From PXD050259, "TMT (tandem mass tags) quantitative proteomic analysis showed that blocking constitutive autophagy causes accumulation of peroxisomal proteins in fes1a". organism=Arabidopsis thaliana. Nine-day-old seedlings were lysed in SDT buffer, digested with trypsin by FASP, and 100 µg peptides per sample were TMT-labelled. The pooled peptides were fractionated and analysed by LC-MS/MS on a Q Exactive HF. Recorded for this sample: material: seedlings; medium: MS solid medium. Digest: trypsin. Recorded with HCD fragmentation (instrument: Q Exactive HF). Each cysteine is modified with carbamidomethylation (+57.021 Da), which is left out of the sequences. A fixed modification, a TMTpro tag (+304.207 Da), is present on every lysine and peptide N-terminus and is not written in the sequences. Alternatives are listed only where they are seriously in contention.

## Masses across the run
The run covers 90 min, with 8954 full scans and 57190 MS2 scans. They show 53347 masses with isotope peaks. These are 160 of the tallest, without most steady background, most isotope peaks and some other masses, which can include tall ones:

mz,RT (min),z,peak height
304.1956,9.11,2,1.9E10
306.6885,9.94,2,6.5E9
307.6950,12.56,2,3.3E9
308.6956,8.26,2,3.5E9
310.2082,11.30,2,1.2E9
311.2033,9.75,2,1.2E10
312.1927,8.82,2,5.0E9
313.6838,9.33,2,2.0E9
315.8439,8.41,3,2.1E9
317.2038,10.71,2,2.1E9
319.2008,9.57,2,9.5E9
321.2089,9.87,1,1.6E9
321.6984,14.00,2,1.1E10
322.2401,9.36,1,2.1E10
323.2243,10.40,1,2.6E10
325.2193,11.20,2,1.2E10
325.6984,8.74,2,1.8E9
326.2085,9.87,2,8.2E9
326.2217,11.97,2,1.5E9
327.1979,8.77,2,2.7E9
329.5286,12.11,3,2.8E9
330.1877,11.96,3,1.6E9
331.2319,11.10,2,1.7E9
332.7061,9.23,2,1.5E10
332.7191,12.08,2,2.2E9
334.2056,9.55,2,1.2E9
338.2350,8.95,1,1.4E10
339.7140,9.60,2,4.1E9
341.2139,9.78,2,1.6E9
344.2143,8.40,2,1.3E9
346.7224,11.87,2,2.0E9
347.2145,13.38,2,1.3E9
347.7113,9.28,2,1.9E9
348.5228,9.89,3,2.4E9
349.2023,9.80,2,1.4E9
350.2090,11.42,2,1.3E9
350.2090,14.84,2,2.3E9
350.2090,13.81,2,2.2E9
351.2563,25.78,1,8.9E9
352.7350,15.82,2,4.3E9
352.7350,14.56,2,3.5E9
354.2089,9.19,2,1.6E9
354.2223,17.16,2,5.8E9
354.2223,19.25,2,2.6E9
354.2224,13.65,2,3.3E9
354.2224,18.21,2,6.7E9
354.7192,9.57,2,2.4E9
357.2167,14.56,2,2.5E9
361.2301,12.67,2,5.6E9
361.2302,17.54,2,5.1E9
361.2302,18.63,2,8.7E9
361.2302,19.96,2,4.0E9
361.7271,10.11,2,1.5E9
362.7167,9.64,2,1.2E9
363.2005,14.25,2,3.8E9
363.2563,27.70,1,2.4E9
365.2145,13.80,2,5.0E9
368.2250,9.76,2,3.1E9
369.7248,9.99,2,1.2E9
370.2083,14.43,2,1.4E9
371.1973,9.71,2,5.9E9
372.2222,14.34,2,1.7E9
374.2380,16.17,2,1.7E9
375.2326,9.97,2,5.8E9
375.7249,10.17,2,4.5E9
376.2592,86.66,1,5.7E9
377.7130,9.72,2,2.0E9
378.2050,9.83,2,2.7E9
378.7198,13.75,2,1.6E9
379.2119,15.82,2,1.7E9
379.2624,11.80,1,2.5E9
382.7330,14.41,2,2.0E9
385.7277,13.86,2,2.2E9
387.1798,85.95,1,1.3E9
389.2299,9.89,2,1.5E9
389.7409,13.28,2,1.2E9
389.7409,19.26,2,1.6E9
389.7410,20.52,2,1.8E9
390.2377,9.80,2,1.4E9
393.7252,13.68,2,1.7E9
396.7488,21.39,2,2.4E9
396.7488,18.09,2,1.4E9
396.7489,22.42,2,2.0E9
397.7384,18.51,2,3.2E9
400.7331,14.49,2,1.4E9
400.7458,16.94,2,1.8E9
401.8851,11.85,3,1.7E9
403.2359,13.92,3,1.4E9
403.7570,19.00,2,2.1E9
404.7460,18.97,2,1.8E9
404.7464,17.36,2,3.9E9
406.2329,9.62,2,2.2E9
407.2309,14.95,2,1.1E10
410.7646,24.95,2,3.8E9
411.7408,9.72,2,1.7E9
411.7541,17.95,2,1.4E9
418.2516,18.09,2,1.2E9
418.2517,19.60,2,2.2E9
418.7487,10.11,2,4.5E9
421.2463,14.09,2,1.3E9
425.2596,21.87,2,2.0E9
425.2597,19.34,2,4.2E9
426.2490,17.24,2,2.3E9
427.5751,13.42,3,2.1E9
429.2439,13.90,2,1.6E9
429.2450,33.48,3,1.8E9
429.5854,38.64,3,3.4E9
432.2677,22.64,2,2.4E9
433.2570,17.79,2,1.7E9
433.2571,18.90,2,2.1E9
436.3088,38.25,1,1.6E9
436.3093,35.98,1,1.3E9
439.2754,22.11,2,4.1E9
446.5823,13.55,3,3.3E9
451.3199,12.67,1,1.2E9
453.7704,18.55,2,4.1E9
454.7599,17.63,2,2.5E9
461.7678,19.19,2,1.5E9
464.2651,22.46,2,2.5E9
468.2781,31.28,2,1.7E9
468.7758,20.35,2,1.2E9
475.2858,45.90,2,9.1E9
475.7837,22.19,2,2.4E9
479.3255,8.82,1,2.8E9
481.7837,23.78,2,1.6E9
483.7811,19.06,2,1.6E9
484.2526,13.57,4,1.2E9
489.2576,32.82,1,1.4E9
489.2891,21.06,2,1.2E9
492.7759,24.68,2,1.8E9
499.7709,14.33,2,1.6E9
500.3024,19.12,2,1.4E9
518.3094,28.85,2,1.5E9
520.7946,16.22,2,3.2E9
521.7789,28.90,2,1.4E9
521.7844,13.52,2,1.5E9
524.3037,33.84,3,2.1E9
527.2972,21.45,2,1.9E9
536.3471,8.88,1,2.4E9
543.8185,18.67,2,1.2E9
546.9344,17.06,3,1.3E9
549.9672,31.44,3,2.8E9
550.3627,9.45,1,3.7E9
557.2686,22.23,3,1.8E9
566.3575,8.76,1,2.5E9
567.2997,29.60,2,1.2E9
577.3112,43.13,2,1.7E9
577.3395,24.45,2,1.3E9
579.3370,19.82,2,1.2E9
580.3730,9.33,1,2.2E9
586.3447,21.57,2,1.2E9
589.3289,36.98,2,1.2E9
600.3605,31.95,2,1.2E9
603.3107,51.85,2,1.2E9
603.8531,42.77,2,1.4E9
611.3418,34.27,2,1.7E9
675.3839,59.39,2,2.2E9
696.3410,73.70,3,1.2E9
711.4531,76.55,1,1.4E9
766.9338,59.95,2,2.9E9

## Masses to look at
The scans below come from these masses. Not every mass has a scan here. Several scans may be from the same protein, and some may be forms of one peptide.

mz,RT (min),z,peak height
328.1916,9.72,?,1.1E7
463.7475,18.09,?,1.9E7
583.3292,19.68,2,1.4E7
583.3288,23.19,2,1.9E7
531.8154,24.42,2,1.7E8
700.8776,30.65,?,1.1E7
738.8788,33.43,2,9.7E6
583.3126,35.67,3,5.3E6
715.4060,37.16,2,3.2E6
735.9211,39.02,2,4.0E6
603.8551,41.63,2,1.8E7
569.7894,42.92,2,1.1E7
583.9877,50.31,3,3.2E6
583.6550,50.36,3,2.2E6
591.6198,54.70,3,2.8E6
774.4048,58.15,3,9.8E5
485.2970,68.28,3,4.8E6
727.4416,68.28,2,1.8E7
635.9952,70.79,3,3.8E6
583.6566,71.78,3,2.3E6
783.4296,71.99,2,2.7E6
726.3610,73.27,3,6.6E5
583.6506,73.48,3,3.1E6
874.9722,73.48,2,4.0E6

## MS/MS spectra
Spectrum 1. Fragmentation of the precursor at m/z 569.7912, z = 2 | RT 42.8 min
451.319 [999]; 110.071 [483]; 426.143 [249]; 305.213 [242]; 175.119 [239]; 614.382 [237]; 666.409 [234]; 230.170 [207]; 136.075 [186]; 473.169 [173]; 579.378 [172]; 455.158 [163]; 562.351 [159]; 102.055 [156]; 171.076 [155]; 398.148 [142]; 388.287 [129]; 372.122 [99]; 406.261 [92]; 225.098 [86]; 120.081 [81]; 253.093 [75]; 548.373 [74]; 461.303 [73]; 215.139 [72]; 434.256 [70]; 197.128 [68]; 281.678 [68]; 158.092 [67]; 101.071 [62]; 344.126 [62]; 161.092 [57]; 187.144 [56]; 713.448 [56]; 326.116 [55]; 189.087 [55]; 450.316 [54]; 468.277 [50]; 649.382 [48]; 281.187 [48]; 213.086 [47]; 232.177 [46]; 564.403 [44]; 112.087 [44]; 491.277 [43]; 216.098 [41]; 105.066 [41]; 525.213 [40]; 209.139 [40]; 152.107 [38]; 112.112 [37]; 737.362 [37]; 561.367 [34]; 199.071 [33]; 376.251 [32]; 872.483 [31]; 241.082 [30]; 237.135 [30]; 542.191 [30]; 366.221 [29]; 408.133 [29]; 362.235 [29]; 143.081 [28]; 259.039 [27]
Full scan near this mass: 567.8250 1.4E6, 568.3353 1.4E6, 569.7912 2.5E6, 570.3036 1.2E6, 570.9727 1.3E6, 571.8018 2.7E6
Suggested sequence: none found

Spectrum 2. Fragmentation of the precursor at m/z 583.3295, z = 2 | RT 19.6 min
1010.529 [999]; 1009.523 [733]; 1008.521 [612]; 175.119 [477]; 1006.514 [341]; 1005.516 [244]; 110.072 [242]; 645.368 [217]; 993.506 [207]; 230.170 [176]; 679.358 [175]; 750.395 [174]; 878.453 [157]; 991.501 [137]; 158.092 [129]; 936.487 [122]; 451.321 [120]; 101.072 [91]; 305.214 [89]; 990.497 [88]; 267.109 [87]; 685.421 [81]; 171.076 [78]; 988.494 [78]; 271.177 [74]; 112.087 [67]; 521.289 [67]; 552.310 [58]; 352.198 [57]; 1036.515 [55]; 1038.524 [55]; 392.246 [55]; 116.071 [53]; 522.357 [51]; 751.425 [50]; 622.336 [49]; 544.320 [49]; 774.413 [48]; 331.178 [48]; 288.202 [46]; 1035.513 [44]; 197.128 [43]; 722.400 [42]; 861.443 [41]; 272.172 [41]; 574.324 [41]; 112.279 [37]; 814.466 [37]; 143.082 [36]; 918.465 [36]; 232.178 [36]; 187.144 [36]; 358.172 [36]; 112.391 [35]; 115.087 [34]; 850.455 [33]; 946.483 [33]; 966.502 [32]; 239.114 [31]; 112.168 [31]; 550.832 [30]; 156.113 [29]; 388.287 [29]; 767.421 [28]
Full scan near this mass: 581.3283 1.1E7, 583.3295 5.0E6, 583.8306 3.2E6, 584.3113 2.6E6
Suggested sequence: SETGAQIR (0.99)
Source protein: Uncharacterized protein F8M21_160 (F8M21_160, Q9LXF5)
Peak labels:
y1	175.119
y2	288.202
y5	544.320
y6	645.368
y7	774.413
b1	392.246
b2	521.289
b3	622.336
b4	679.358
b5	750.395
b6	878.453
y1-17	158.092
y2-17	271.177
a5	722.400
a6	850.455
p-18^2	574.324
TGAQ internal	358.172
immonium Q	101.072
immonium R-17	112.087
whole tag	305.214

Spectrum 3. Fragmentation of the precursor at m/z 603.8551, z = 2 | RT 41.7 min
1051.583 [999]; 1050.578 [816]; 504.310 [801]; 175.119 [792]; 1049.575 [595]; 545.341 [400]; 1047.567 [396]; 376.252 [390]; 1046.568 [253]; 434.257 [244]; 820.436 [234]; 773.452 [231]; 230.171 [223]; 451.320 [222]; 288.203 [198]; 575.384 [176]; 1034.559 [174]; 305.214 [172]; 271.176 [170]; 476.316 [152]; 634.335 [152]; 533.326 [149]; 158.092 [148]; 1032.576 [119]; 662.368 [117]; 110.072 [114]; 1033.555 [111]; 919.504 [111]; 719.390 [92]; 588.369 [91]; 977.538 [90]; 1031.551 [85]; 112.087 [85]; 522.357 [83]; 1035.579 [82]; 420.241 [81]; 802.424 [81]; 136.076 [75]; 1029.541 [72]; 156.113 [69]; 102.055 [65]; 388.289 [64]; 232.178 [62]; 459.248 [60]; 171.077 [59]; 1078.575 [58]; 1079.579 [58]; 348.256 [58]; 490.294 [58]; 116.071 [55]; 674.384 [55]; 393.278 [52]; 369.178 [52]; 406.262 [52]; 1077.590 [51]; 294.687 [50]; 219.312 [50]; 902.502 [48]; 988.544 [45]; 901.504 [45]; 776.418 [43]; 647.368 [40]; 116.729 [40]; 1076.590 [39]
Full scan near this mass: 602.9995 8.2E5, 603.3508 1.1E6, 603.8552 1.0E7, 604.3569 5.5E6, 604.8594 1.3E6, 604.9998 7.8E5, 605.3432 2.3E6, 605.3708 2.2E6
Suggested sequence: EVEGTVLR (0.99)
Source protein: Translation initiation factor eIF2B subunit epsilon (At2g34970, O64760)
Peak labels:
y1	175.119
y2	288.203
y5	545.341
y6	674.384
y7	773.452
b1	434.257
b2	533.326
b3	662.368
b4	719.390
b5	820.436
b6	919.504
y1-17	158.092
y2-17	271.176
b5-18	802.424
a1	406.262
immonium E	102.055
immonium R-17	112.087
whole tag	305.214

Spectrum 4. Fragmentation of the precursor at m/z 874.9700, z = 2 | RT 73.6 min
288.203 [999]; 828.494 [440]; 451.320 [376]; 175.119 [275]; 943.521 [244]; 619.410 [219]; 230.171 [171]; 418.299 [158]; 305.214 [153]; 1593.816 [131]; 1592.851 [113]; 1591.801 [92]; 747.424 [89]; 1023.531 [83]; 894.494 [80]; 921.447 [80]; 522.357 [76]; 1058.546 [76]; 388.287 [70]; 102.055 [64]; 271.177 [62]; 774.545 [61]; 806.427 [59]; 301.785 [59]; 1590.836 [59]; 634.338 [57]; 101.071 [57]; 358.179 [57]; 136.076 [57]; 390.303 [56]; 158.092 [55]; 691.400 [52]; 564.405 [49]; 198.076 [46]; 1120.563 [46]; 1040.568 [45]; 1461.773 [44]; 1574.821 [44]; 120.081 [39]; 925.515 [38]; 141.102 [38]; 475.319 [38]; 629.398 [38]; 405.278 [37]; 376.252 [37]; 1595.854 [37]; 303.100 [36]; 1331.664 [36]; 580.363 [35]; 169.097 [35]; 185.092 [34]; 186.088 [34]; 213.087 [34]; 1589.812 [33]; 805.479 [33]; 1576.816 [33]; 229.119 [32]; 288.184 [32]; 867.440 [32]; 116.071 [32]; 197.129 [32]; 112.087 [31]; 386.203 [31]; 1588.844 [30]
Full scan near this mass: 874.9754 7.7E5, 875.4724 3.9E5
Suggested sequence: LGTDDN[Deamidated]AQLLDIR (0.99)
Source protein: Rhodanese-like domain-containing protein 4, chloroplastic (STR4, Q9M158)
Peak labels:
y1	175.119
y2	288.203
y5	629.398
y7	828.494
y8	943.521
y9	1058.546
b1	418.299
b2	475.319
b4	691.400
b5	806.427
b6	921.447
b12	1574.821
y1-17	158.092
y2-17	271.177
y3-17	386.203
y8-18	925.515
a1	390.303
LD internal	229.119
immonium Q	101.071
immonium R-17	112.087
whole tag	305.214

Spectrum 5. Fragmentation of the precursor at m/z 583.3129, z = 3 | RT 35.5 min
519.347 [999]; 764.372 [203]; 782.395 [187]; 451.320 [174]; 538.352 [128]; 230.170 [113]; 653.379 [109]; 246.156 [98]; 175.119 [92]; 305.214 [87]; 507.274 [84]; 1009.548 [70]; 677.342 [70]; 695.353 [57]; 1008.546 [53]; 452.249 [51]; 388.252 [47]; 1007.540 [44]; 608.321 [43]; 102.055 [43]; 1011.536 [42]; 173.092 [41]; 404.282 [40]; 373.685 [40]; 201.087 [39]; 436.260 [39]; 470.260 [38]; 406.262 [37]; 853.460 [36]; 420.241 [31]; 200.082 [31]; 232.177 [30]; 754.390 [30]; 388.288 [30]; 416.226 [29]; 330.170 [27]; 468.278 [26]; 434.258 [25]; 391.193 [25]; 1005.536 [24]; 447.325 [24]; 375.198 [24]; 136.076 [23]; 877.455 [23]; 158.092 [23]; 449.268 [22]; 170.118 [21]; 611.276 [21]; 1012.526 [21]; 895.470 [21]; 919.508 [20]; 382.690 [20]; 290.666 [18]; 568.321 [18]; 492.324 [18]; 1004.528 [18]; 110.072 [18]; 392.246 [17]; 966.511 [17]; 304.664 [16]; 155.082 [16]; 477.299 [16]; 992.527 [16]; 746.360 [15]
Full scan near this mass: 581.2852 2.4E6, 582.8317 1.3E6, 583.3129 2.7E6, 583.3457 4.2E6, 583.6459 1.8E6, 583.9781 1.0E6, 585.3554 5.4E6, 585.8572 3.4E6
Suggested sequence: SDTSSIAEDSK (0.99)
Source protein: DNA ligase 1 (LIG1, Q42572)
Peak labels:
y1	451.320
y2	538.352
y3	653.379
y5	853.460
b1	392.246
b2	507.274
b3	608.321
b4	695.353
b6	895.470
b7	966.511
b4-18	677.342
b5-18	764.372
b6-18	877.455
immonium E	102.055
whole tag	305.214

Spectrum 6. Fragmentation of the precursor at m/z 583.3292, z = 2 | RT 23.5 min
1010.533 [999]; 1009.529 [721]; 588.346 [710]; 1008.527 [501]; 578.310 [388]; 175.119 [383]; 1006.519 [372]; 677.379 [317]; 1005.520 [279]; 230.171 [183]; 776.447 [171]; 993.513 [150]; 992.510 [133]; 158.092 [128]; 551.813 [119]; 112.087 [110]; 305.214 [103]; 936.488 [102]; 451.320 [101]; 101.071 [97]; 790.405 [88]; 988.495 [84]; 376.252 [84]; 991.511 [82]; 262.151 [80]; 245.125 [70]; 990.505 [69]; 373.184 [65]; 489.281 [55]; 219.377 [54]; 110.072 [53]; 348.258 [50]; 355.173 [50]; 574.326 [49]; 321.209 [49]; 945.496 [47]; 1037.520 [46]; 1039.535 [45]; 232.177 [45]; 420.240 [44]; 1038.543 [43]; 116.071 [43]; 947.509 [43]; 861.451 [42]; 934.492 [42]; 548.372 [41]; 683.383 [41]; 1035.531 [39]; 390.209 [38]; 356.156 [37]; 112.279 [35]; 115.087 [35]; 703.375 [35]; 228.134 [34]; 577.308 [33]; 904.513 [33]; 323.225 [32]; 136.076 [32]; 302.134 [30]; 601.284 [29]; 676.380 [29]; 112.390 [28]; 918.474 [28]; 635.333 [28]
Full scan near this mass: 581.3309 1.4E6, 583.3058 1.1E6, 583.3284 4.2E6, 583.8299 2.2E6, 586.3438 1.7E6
Suggested sequence: ASDVVQSR (0.99)
Source protein: Translation initiation factor eIF2B subunit epsilon (At2g34970, O64760)
Peak labels:
y1	175.119
y2	262.151
y3	390.209
y4	489.281
y5	588.346
y6	703.375
y7	790.405
b1	376.252
b3	578.310
b4	677.379
b5	776.447
b6	904.513
y1-17	158.092
y2-17	245.125
y3-17	373.184
a1	348.258
p-18^2	574.326
SDV internal	302.134
immonium Q	101.071
immonium R-17	112.087
whole tag	305.214

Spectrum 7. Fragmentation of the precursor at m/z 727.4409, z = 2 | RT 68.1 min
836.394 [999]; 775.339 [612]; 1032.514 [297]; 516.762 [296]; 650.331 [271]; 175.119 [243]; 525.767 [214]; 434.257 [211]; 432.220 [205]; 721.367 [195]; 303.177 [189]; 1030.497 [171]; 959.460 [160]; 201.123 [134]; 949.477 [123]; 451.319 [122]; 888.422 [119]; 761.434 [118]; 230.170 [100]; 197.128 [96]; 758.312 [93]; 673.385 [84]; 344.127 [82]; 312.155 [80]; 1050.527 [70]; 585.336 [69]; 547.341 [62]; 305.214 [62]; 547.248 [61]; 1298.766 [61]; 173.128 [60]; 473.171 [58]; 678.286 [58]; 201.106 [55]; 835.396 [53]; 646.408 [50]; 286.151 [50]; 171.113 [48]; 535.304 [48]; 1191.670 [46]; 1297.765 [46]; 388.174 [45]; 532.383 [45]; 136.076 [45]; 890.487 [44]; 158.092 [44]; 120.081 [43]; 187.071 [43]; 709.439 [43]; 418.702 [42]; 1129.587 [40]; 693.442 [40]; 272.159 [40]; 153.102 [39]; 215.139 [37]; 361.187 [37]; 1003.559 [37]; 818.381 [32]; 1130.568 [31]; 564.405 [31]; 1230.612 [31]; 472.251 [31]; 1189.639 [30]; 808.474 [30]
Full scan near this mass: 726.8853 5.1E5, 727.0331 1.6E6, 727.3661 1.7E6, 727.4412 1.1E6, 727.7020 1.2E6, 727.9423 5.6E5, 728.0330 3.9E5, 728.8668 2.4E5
Suggested sequence: ELVDELK (0.90)
Source protein: Rhodanese-like domain-containing protein 4, chloroplastic (STR4, Q9M158)
Peak labels:
y1	451.319
y2	564.405
y3	693.442
y4	808.474
b1	434.257
b2	547.341
b3	646.408
b4	761.434
b5	890.487
b6	1003.559
whole tag	305.214
Further peaks fit a co-eluting peptide: ETDADITVAALPMDEQR [z=3] - y1 175.119, y2 303.177, y3 432.220, b2 535.304, y4 547.248, b3 650.331, y5 678.286, b4 721.367, y6 775.339, b5 836.394, y7 888.422, b6 949.477, y8 959.460, y9 1030.497, b7 1050.527, y11 1230.612

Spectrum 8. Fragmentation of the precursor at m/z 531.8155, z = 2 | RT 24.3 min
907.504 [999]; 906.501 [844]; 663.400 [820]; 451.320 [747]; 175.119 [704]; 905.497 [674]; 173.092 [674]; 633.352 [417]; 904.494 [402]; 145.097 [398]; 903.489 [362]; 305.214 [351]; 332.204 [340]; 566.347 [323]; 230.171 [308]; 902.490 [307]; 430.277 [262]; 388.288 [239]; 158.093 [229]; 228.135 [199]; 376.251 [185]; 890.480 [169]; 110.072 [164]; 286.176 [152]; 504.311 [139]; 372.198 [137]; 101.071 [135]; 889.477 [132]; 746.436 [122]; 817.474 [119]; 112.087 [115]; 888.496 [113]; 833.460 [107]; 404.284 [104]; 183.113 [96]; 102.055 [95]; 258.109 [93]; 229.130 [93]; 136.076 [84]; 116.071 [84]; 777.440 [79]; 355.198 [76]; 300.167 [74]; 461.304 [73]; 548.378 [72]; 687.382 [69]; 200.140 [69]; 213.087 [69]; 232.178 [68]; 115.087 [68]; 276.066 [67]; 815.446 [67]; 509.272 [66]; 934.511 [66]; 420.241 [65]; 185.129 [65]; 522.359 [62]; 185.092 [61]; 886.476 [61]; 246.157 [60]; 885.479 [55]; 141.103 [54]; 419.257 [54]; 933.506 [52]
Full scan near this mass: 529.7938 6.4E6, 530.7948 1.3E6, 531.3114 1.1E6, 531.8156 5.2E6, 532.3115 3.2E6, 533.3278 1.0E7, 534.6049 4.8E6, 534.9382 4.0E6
Suggested sequence: AQEIAAR (0.99)
Source protein: Methylcrotonoyl-CoA carboxylase beta chain, mitochondrial (MCCB, Q9LDD8)
Peak labels:
y1	175.119
y2	246.157
y4	430.277
y6	687.382
b1	376.251
b2	504.311
b3	633.352
b4	746.436
b5	817.474
y1-17	158.093
y2-17	229.130
y3-17	300.167
immonium Q	101.071
immonium E	102.055
immonium R-17	112.087
whole tag	305.214

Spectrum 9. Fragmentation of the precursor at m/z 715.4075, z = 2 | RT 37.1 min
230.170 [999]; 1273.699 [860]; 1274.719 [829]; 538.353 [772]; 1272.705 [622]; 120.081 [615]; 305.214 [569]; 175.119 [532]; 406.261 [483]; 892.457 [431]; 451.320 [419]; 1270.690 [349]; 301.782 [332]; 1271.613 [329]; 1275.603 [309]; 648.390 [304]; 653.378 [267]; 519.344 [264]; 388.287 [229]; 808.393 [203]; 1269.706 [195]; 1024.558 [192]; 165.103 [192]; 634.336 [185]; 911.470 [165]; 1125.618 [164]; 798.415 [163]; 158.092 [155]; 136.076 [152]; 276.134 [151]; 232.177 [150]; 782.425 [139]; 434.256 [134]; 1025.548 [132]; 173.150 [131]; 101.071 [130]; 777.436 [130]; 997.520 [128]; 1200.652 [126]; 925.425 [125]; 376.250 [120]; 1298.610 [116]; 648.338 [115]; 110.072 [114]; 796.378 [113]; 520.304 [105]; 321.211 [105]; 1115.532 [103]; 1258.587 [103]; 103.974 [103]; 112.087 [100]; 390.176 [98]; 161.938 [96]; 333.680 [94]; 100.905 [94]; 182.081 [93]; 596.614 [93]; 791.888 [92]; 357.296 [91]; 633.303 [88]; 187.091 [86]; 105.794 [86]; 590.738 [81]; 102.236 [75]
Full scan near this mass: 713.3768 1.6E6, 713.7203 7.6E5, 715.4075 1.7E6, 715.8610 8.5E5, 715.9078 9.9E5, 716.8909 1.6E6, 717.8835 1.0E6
Suggested sequence: TLEEDSK (0.99)
Source protein: hypothetical protein (At3g10405, A0A384LNT5)
Peak labels:
y1	451.320
y2	538.353
y3	653.378
y4	782.425
y5	911.470
y6	1024.558
b1	406.261
b2	519.344
b3	648.390
b4	777.436
b5	892.457
whole tag	305.214

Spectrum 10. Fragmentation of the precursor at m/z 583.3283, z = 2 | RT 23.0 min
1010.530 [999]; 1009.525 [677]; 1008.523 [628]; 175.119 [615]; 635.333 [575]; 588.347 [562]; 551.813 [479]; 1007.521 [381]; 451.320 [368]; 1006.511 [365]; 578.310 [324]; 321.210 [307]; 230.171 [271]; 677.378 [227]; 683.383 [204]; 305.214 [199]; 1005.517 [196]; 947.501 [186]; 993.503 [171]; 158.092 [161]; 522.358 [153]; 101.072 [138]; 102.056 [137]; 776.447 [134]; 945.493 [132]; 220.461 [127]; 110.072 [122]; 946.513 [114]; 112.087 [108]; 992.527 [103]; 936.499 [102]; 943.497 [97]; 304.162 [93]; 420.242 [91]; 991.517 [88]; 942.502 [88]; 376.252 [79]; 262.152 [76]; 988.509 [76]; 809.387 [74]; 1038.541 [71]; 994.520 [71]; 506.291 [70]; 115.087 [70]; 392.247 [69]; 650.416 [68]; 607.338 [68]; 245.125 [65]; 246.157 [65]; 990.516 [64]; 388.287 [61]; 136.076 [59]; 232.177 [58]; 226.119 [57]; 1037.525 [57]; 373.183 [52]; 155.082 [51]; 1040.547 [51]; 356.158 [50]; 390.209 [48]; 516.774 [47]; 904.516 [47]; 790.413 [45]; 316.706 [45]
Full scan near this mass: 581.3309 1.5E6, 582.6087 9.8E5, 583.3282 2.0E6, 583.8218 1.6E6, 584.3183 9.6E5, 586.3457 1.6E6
The same precursor as scan 6. Shared peaks include scan 6's b4, b5, b6, y1, y2, y3, y5 and y7.
Suggested sequence: ASDVVQSR (0.99)
Source protein: Translation initiation factor eIF2B subunit epsilon (At2g34970, O64760)
Peak labels:
y1	175.119
y2	262.152
y3	390.209
y5	588.347
y7	790.413
b1	376.252
b3	578.310
b4	677.378
b5	776.447
b6	904.516
y1-17	158.092
y2-17	245.125
y3-17	373.183
immonium Q	101.072
immonium R-17	112.087
whole tag	305.214

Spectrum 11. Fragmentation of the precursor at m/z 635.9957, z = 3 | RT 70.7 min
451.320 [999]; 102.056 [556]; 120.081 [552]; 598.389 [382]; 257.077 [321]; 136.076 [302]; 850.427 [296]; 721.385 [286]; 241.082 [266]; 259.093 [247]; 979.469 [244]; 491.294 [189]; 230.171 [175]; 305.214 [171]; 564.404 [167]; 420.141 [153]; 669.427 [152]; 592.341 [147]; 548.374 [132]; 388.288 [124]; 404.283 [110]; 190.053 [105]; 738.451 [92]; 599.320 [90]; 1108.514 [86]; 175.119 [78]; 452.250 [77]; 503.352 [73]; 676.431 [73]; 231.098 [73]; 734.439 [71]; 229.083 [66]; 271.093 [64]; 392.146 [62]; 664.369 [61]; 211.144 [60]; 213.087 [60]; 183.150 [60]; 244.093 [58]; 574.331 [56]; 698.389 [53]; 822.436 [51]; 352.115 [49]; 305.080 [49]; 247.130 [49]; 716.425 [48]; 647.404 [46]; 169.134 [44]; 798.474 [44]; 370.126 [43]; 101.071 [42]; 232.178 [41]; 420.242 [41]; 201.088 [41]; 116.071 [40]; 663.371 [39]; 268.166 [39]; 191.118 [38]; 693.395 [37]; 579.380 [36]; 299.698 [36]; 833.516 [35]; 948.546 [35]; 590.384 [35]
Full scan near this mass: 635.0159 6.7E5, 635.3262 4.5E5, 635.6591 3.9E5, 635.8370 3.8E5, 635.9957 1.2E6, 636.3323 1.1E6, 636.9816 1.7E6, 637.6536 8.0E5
Suggested sequence: WTEEEEEAFK (0.99)
Source protein: Methylcrotonoyl-CoA carboxylase beta chain, mitochondrial (MCCB, Q9LDD8)
Peak labels:
y1	451.320
y2	598.389
y2^2	299.698
y3	669.427
y4	798.474
b1	491.294
b2	592.341
b3	721.385
b4	850.427
b5	979.469
b6	1108.514
b2-18	574.331
a3	693.395
a4	822.436
EA internal	201.088
TE-18 internal	213.087
TE internal	231.098
EE-18 internal	241.082
EE internal	259.093
immonium E	102.056
immonium F	120.081
whole tag	305.214

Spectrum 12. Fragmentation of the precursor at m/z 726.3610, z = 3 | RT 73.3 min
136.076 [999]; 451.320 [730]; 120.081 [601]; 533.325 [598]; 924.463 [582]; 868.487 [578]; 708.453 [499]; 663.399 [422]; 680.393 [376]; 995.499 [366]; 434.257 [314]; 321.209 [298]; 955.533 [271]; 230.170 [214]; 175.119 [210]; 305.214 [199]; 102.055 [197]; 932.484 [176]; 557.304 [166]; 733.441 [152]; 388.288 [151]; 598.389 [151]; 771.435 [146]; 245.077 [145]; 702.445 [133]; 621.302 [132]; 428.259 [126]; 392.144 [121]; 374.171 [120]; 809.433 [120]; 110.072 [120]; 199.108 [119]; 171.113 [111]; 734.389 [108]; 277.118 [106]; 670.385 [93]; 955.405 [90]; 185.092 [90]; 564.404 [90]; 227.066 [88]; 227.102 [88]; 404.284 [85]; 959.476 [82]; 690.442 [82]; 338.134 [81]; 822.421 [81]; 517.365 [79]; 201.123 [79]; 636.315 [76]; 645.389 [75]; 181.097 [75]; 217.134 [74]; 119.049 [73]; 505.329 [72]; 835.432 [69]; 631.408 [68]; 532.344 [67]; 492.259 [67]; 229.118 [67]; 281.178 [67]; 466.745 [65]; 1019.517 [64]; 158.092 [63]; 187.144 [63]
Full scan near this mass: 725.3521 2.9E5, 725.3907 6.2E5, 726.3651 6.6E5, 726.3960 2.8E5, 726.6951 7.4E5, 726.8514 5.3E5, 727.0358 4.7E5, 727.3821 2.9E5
Suggested sequence: EVFEDAYSPTIEAVM[Oxidation]R (0.99)
Source protein: Uncharacterized protein F8M21_160 (F8M21_160, Q9LXF5)
Peak labels:
y1	175.119
y4	492.259
y5	621.302
y6	734.389
y7	835.432
y8	932.484
y8^2	466.745
y9	1019.517
b1	434.257
b2	533.325
b3	680.393
b4	809.433
b5	924.463
b6	995.499
y1-17	158.092
y4-64	428.259
y5-64	557.304
y6-64	670.385
y7-64	771.435
y8-64	868.487
a2	505.329
AV internal	171.113
PT-18 internal	181.097
SP internal	185.092
PT internal	199.108
ED-18 internal	227.066
ED internal	245.077
FE internal	277.118
FED internal	392.144
immonium E	102.055
immonium F	120.081
immonium Y	136.076
whole tag	305.214

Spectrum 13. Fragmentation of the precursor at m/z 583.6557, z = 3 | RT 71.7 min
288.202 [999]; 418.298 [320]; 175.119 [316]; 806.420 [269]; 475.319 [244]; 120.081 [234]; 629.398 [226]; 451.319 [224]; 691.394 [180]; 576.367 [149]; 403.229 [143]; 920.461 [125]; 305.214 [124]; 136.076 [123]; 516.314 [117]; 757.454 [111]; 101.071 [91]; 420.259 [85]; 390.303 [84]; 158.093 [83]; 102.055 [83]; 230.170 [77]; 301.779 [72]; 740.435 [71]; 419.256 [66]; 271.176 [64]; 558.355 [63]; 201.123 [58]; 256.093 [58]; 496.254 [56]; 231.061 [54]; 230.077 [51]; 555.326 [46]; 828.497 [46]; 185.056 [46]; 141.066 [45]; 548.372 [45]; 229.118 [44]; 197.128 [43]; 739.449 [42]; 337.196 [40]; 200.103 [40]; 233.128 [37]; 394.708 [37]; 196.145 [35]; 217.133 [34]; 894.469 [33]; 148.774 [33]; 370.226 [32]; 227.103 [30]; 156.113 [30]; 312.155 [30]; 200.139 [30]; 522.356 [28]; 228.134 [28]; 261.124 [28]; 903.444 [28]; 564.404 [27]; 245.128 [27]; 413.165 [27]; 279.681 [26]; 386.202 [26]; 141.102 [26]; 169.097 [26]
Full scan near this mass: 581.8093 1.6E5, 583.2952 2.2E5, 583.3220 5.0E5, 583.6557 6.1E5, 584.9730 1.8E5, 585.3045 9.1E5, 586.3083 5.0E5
Suggested sequence: LGTDDNAQLLDIR selected as M+1 (0.99)
Source protein: Rhodanese-like domain-containing protein 4, chloroplastic (STR4, Q9M158)
Peak labels:
y1	175.119
y2	288.202
y3	403.229
y4	516.314
y5	629.398
y6	757.454
y7	828.497
b1	418.298
b2	475.319
b3	576.367
b4	691.394
b5	806.420
b6	920.461
y1-17	158.093
y2-17	271.176
y3-17	386.202
y6-18	739.449
y6-17	740.435
y6-18^2	370.226
b3-18	558.355
b6-17	903.444
a1	390.303
a3	548.372
AQ internal	200.103
LD-28 internal	201.123
LD internal	229.118
DN internal	230.077
DD internal	231.061
immonium Q	101.071
whole tag	305.214

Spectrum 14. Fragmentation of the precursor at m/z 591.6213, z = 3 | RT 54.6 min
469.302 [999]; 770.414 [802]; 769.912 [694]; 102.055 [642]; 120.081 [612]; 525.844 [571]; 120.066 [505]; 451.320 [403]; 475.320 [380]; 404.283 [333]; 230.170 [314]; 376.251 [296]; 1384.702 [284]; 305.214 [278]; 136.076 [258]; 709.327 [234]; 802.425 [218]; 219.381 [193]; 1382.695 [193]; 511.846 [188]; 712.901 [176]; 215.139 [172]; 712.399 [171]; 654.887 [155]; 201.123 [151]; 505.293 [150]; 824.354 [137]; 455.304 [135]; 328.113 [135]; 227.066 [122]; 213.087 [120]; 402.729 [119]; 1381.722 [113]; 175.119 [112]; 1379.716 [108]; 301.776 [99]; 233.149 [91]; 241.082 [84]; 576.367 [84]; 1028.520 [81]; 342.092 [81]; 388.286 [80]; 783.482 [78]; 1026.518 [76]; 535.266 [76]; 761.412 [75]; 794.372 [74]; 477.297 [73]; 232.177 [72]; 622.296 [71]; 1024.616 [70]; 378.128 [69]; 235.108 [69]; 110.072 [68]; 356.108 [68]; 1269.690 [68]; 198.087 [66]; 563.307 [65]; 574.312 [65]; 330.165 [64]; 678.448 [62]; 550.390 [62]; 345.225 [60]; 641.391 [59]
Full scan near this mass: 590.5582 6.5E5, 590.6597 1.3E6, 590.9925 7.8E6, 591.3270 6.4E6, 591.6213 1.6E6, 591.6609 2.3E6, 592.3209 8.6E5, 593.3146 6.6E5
Suggested sequence: VAPDDFDSSCTRV (0.99)
Source protein: Tetratricopeptide repeat (TPR)-like superfamily protein (TRAPPC12, O65669)
Peak labels:
y4	535.266
y5	622.296
y6	709.327
y7	824.354
b1	404.283
b2	475.320
b5	802.425
immonium F	120.081
whole tag	305.214

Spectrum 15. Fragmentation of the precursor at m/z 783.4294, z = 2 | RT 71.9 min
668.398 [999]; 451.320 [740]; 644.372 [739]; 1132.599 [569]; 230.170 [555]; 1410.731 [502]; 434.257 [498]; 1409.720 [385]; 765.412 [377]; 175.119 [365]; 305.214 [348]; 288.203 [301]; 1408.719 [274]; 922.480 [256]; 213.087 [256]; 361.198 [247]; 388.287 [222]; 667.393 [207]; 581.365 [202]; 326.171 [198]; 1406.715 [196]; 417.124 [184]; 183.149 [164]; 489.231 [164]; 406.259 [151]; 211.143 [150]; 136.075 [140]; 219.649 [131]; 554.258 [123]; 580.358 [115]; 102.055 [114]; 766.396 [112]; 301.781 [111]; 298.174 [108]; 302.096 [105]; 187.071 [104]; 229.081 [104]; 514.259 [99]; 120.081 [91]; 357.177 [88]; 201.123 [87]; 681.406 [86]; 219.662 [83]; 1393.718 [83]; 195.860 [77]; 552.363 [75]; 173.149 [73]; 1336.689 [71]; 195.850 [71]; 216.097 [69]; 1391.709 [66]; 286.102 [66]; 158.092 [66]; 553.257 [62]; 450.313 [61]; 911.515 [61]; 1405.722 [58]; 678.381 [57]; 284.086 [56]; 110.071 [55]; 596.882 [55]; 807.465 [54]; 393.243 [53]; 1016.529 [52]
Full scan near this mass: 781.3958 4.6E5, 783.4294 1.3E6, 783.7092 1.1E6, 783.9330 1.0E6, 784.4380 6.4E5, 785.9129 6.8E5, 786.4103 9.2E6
Suggested sequence: EPLYDINELR (0.99)
Source protein: Methylcrotonoyl-CoA carboxylase beta chain, mitochondrial (MCCB, Q9LDD8)
Peak labels:
y1	175.119
y2	288.203
y5	644.372
y9	1132.599
b1	434.257
b5	922.480
y1-17	158.092
y4-17	514.259
a1	406.259
INE internal	357.177
PLYD internal	489.231
immonium E	102.055
immonium Y	136.075
whole tag	305.214

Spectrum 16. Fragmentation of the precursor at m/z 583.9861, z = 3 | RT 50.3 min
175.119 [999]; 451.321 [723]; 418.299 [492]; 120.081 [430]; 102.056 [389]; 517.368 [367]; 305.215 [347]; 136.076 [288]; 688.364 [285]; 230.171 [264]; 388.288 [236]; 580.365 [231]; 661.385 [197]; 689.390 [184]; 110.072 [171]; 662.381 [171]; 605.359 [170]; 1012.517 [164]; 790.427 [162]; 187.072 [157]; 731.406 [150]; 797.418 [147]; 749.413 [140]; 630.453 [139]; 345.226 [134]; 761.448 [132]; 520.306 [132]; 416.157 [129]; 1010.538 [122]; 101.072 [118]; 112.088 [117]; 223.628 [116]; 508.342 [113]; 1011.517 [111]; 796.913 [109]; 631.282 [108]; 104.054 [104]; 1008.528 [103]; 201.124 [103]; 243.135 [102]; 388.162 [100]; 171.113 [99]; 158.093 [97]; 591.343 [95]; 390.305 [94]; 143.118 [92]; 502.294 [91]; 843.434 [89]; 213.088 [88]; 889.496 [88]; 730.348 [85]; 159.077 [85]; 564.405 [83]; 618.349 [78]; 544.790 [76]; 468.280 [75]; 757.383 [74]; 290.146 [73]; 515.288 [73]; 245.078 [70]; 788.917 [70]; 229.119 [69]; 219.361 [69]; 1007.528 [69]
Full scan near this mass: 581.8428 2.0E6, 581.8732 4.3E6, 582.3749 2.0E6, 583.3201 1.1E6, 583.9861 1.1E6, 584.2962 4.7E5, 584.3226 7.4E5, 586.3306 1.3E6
Suggested sequence: LQDEVLVSDRDR selected as M+1 (0.99)
Source protein: Nuclear pore complex protein NUP54 (NUP54, Q8GYF7)
Peak labels:
y1	175.119
y2	290.146
y3^2	223.628
y9^2	544.790
b1	418.299
b3	661.385
b4	790.427
b5	889.496
y1-17	158.093
y5-17	631.282
y6-17	730.348
y7-17	843.434
a1	390.305
immonium Q	101.072
immonium E	102.056
immonium R-17	112.088
whole tag	305.215

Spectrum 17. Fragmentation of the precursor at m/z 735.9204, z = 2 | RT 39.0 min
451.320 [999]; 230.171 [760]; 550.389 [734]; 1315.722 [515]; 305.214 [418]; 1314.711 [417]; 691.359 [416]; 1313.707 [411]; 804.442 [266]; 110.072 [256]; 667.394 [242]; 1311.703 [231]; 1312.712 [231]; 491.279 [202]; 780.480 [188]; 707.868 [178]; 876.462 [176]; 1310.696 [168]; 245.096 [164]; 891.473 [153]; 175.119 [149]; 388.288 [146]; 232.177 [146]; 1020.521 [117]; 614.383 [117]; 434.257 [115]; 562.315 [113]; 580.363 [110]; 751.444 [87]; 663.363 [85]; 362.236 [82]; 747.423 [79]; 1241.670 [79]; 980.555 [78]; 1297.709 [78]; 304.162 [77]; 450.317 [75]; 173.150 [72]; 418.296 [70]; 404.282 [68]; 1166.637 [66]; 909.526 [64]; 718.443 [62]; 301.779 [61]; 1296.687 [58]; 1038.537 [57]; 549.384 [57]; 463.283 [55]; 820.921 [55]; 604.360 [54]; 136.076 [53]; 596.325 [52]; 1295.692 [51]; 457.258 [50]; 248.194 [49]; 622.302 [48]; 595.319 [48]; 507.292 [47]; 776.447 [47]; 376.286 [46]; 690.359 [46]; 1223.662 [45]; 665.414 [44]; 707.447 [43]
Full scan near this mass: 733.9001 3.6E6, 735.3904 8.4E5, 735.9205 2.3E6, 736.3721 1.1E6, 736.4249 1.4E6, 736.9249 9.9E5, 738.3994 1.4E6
Suggested sequence: GEAELSEK (0.99)
Source protein: Nuclear pore complex protein NUP54 (NUP54, Q8GYF7)
Peak labels:
y1	451.320
y2	580.363
y3	667.394
y4	780.480
y5	909.526
y6	980.555
b1	362.236
b2	491.279
b3	562.315
b4	691.359
b5	804.442
b6	891.473
b7	1020.521
a2	463.283
a4	663.363
a5	776.447
whole tag	305.214

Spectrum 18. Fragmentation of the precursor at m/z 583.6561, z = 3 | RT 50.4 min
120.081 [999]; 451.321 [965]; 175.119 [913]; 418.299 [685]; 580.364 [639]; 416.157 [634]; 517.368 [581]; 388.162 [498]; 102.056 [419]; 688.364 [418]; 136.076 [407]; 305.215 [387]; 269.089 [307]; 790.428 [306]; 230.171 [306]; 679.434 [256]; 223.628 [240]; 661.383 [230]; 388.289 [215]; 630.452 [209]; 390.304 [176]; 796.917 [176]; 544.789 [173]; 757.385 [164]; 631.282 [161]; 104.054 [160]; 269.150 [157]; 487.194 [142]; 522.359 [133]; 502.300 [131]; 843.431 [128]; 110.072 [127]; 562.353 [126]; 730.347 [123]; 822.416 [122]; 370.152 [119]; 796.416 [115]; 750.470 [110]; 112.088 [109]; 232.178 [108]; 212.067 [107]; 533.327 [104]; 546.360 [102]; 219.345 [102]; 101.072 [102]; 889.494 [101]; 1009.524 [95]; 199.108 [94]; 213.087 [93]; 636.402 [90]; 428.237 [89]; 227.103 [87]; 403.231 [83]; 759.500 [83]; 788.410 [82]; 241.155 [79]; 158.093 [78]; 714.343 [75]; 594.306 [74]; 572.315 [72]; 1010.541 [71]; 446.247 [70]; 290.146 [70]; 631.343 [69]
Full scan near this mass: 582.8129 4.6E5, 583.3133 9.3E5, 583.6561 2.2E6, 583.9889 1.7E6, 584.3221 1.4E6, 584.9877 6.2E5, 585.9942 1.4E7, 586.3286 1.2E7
Suggested sequence: LQDEVLVSDRDR (0.99)
Source protein: Nuclear pore complex protein NUP54 (NUP54, Q8GYF7)
Peak labels:
y1	175.119
y2	290.146
y3	446.247
y3^2	223.628
y9^2	544.789
b1	418.299
b2	546.360
b3	661.383
b4	790.428
b5	889.494
y1-17	158.093
y3-18	428.237
y5-17	631.282
y6-17	730.347
y7-17	843.431
a1	390.304
immonium Q	101.072
immonium E	102.056
immonium R-17	112.088
whole tag	305.215

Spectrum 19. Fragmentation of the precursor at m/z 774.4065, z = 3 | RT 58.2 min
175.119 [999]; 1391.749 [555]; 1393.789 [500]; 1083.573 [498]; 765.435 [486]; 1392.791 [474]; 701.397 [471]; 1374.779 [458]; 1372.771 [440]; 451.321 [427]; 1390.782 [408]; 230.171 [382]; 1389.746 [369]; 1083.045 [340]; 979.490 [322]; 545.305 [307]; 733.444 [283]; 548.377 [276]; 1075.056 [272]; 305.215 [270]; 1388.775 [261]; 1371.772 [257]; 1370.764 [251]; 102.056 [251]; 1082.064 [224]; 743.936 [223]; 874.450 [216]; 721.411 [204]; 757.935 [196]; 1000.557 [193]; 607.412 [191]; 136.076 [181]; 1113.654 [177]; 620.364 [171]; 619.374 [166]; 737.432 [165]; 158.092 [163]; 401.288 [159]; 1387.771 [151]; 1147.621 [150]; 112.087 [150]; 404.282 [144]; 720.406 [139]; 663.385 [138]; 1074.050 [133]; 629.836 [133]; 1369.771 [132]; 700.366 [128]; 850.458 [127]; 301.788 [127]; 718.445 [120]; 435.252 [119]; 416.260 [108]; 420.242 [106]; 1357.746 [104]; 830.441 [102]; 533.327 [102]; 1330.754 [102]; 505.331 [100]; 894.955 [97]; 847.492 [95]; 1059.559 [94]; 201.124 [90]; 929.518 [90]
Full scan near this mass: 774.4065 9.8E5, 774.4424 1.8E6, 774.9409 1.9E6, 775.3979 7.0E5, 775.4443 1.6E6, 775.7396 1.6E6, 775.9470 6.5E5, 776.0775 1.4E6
Suggested sequence: VESLSNENQSLRDELQR (0.99)
Source protein: G-box-binding factor 1 (GBF1, P42774)
Peak labels:
y1	175.119
y3	416.260
y4	545.305
y7	929.518
y10^2	629.836
y15^2	894.955
b1	404.282
b2	533.327
b3	620.364
b4	733.444
b16^2	1074.050
y1-17	158.092
a2	505.331
immonium E	102.056
immonium R-17	112.087
whole tag	305.215

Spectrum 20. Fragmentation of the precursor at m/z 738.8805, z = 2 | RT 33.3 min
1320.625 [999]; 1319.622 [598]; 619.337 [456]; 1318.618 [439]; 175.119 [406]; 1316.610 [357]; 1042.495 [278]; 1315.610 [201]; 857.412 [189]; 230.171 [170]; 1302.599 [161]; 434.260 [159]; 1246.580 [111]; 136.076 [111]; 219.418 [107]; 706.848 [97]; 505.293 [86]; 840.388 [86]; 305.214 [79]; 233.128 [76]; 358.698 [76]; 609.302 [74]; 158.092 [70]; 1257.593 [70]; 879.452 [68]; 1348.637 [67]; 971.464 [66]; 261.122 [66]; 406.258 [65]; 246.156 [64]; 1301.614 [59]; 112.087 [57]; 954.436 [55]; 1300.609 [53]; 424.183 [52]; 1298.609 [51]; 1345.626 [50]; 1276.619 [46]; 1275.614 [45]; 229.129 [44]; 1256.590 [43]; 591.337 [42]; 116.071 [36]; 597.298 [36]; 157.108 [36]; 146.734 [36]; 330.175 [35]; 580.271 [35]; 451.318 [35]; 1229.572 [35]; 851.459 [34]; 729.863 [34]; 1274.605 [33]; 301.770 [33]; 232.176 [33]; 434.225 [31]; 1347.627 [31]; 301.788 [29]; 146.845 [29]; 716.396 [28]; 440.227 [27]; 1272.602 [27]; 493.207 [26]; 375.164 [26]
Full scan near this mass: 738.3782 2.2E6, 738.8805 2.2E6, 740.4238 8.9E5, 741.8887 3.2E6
Suggested sequence: EANPYYSTAR selected as M+1 (0.99)
Source protein: Methylcrotonoyl-CoA carboxylase beta chain, mitochondrial (MCCB, Q9LDD8)
Peak labels:
y1	175.119
y2	246.156
y5	597.298
y7	857.412
y8	971.464
y9	1042.495
b1	434.260
b2	505.293
b3	619.337
b4	716.396
b5	879.452
y1-18	157.108
y1-17	158.092
y2-17	229.129
y3-17	330.175
y5-17	580.271
y7-17	840.388
y8-17	954.436
a1	406.258
a3	591.337
a5	851.459
p-17^2	729.863
NPY internal	375.164
PYY internal	424.183
immonium R-17	112.087
immonium Y	136.076
whole tag	305.214

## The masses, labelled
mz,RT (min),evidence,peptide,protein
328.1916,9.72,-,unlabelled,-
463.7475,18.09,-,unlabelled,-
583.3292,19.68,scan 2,SETGAQIR,Uncharacterized protein F8M21_160 (Q9LXF5)
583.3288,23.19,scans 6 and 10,ASDVVQSR,Translation initiation factor eIF2B subunit epsilon (O64760)
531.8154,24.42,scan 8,AQEIAAR,MCCB
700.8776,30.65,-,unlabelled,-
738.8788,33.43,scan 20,EANPYYSTAR selected as M+1,MCCB
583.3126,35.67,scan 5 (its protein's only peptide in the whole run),SDTSSIAEDSK,LIG1 (rests on one peptide)
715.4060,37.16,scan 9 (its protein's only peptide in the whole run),TLEEDSK,hypothetical protein (A0A384LNT5) (rests on one peptide)
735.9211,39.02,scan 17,GEAELSEK,NUP54
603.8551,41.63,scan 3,EVEGTVLR,Translation initiation factor eIF2B subunit epsilon (O64760)
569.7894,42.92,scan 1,unlabelled,-
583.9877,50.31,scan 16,LQDEVLVSDRDR selected as M+1,NUP54
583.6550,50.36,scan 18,LQDEVLVSDRDR,NUP54
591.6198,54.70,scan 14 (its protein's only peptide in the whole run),VAPDDFDSSCTRV,TRAPPC12 (rests on one peptide)
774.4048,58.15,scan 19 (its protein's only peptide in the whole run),VESLSNENQSLRDELQR,GBF1 (rests on one peptide)
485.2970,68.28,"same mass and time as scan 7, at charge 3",ELVDELK,STR4
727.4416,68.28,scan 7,ELVDELK,STR4
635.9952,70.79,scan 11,WTEEEEEAFK,MCCB
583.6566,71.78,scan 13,LGTDDNAQLLDIR selected as M+1,STR4
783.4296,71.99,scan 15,EPLYDINELR,MCCB
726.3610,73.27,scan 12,EVFEDAYSPTIEAVM[Oxidation]R,Uncharacterized protein F8M21_160 (Q9LXF5)
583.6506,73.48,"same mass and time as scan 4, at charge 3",LGTDDN[Deamidated]AQLLDIR,STR4
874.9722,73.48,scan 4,LGTDDN[Deamidated]AQLLDIR,STR4

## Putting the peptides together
- Scans 2 and 12: 2 peptides of Uncharacterized protein F8M21_160 (F8M21_160, Q9LXF5). These scans cover residues 174-181 and 337-352 of its 568 residues.
- Scans 3, 6 and 10: 2 peptides of Translation initiation factor eIF2B subunit epsilon (At2g34970, O64760). These scans cover residues 332-339 and 558-565 of its 730 residues.
- Scans 4, 7 and 13: 2 peptides of Rhodanese-like domain-containing protein 4, chloroplastic (STR4, Q9M158). These scans cover residues 142-154 and 342-348 of its 466 residues.
- Scans 8, 11, 15 and 20: 4 peptides of Methylcrotonoyl-CoA carboxylase beta chain, mitochondrial (MCCB, Q9LDD8). These scans cover residues 174-180, 333-342, 521-530 and 540-549 of its 587 residues.
- Scans 16, 17 and 18: 2 peptides of Nuclear pore complex protein NUP54 (NUP54, Q8GYF7). These scans cover residues 206-217 and 276-283 of its 377 residues.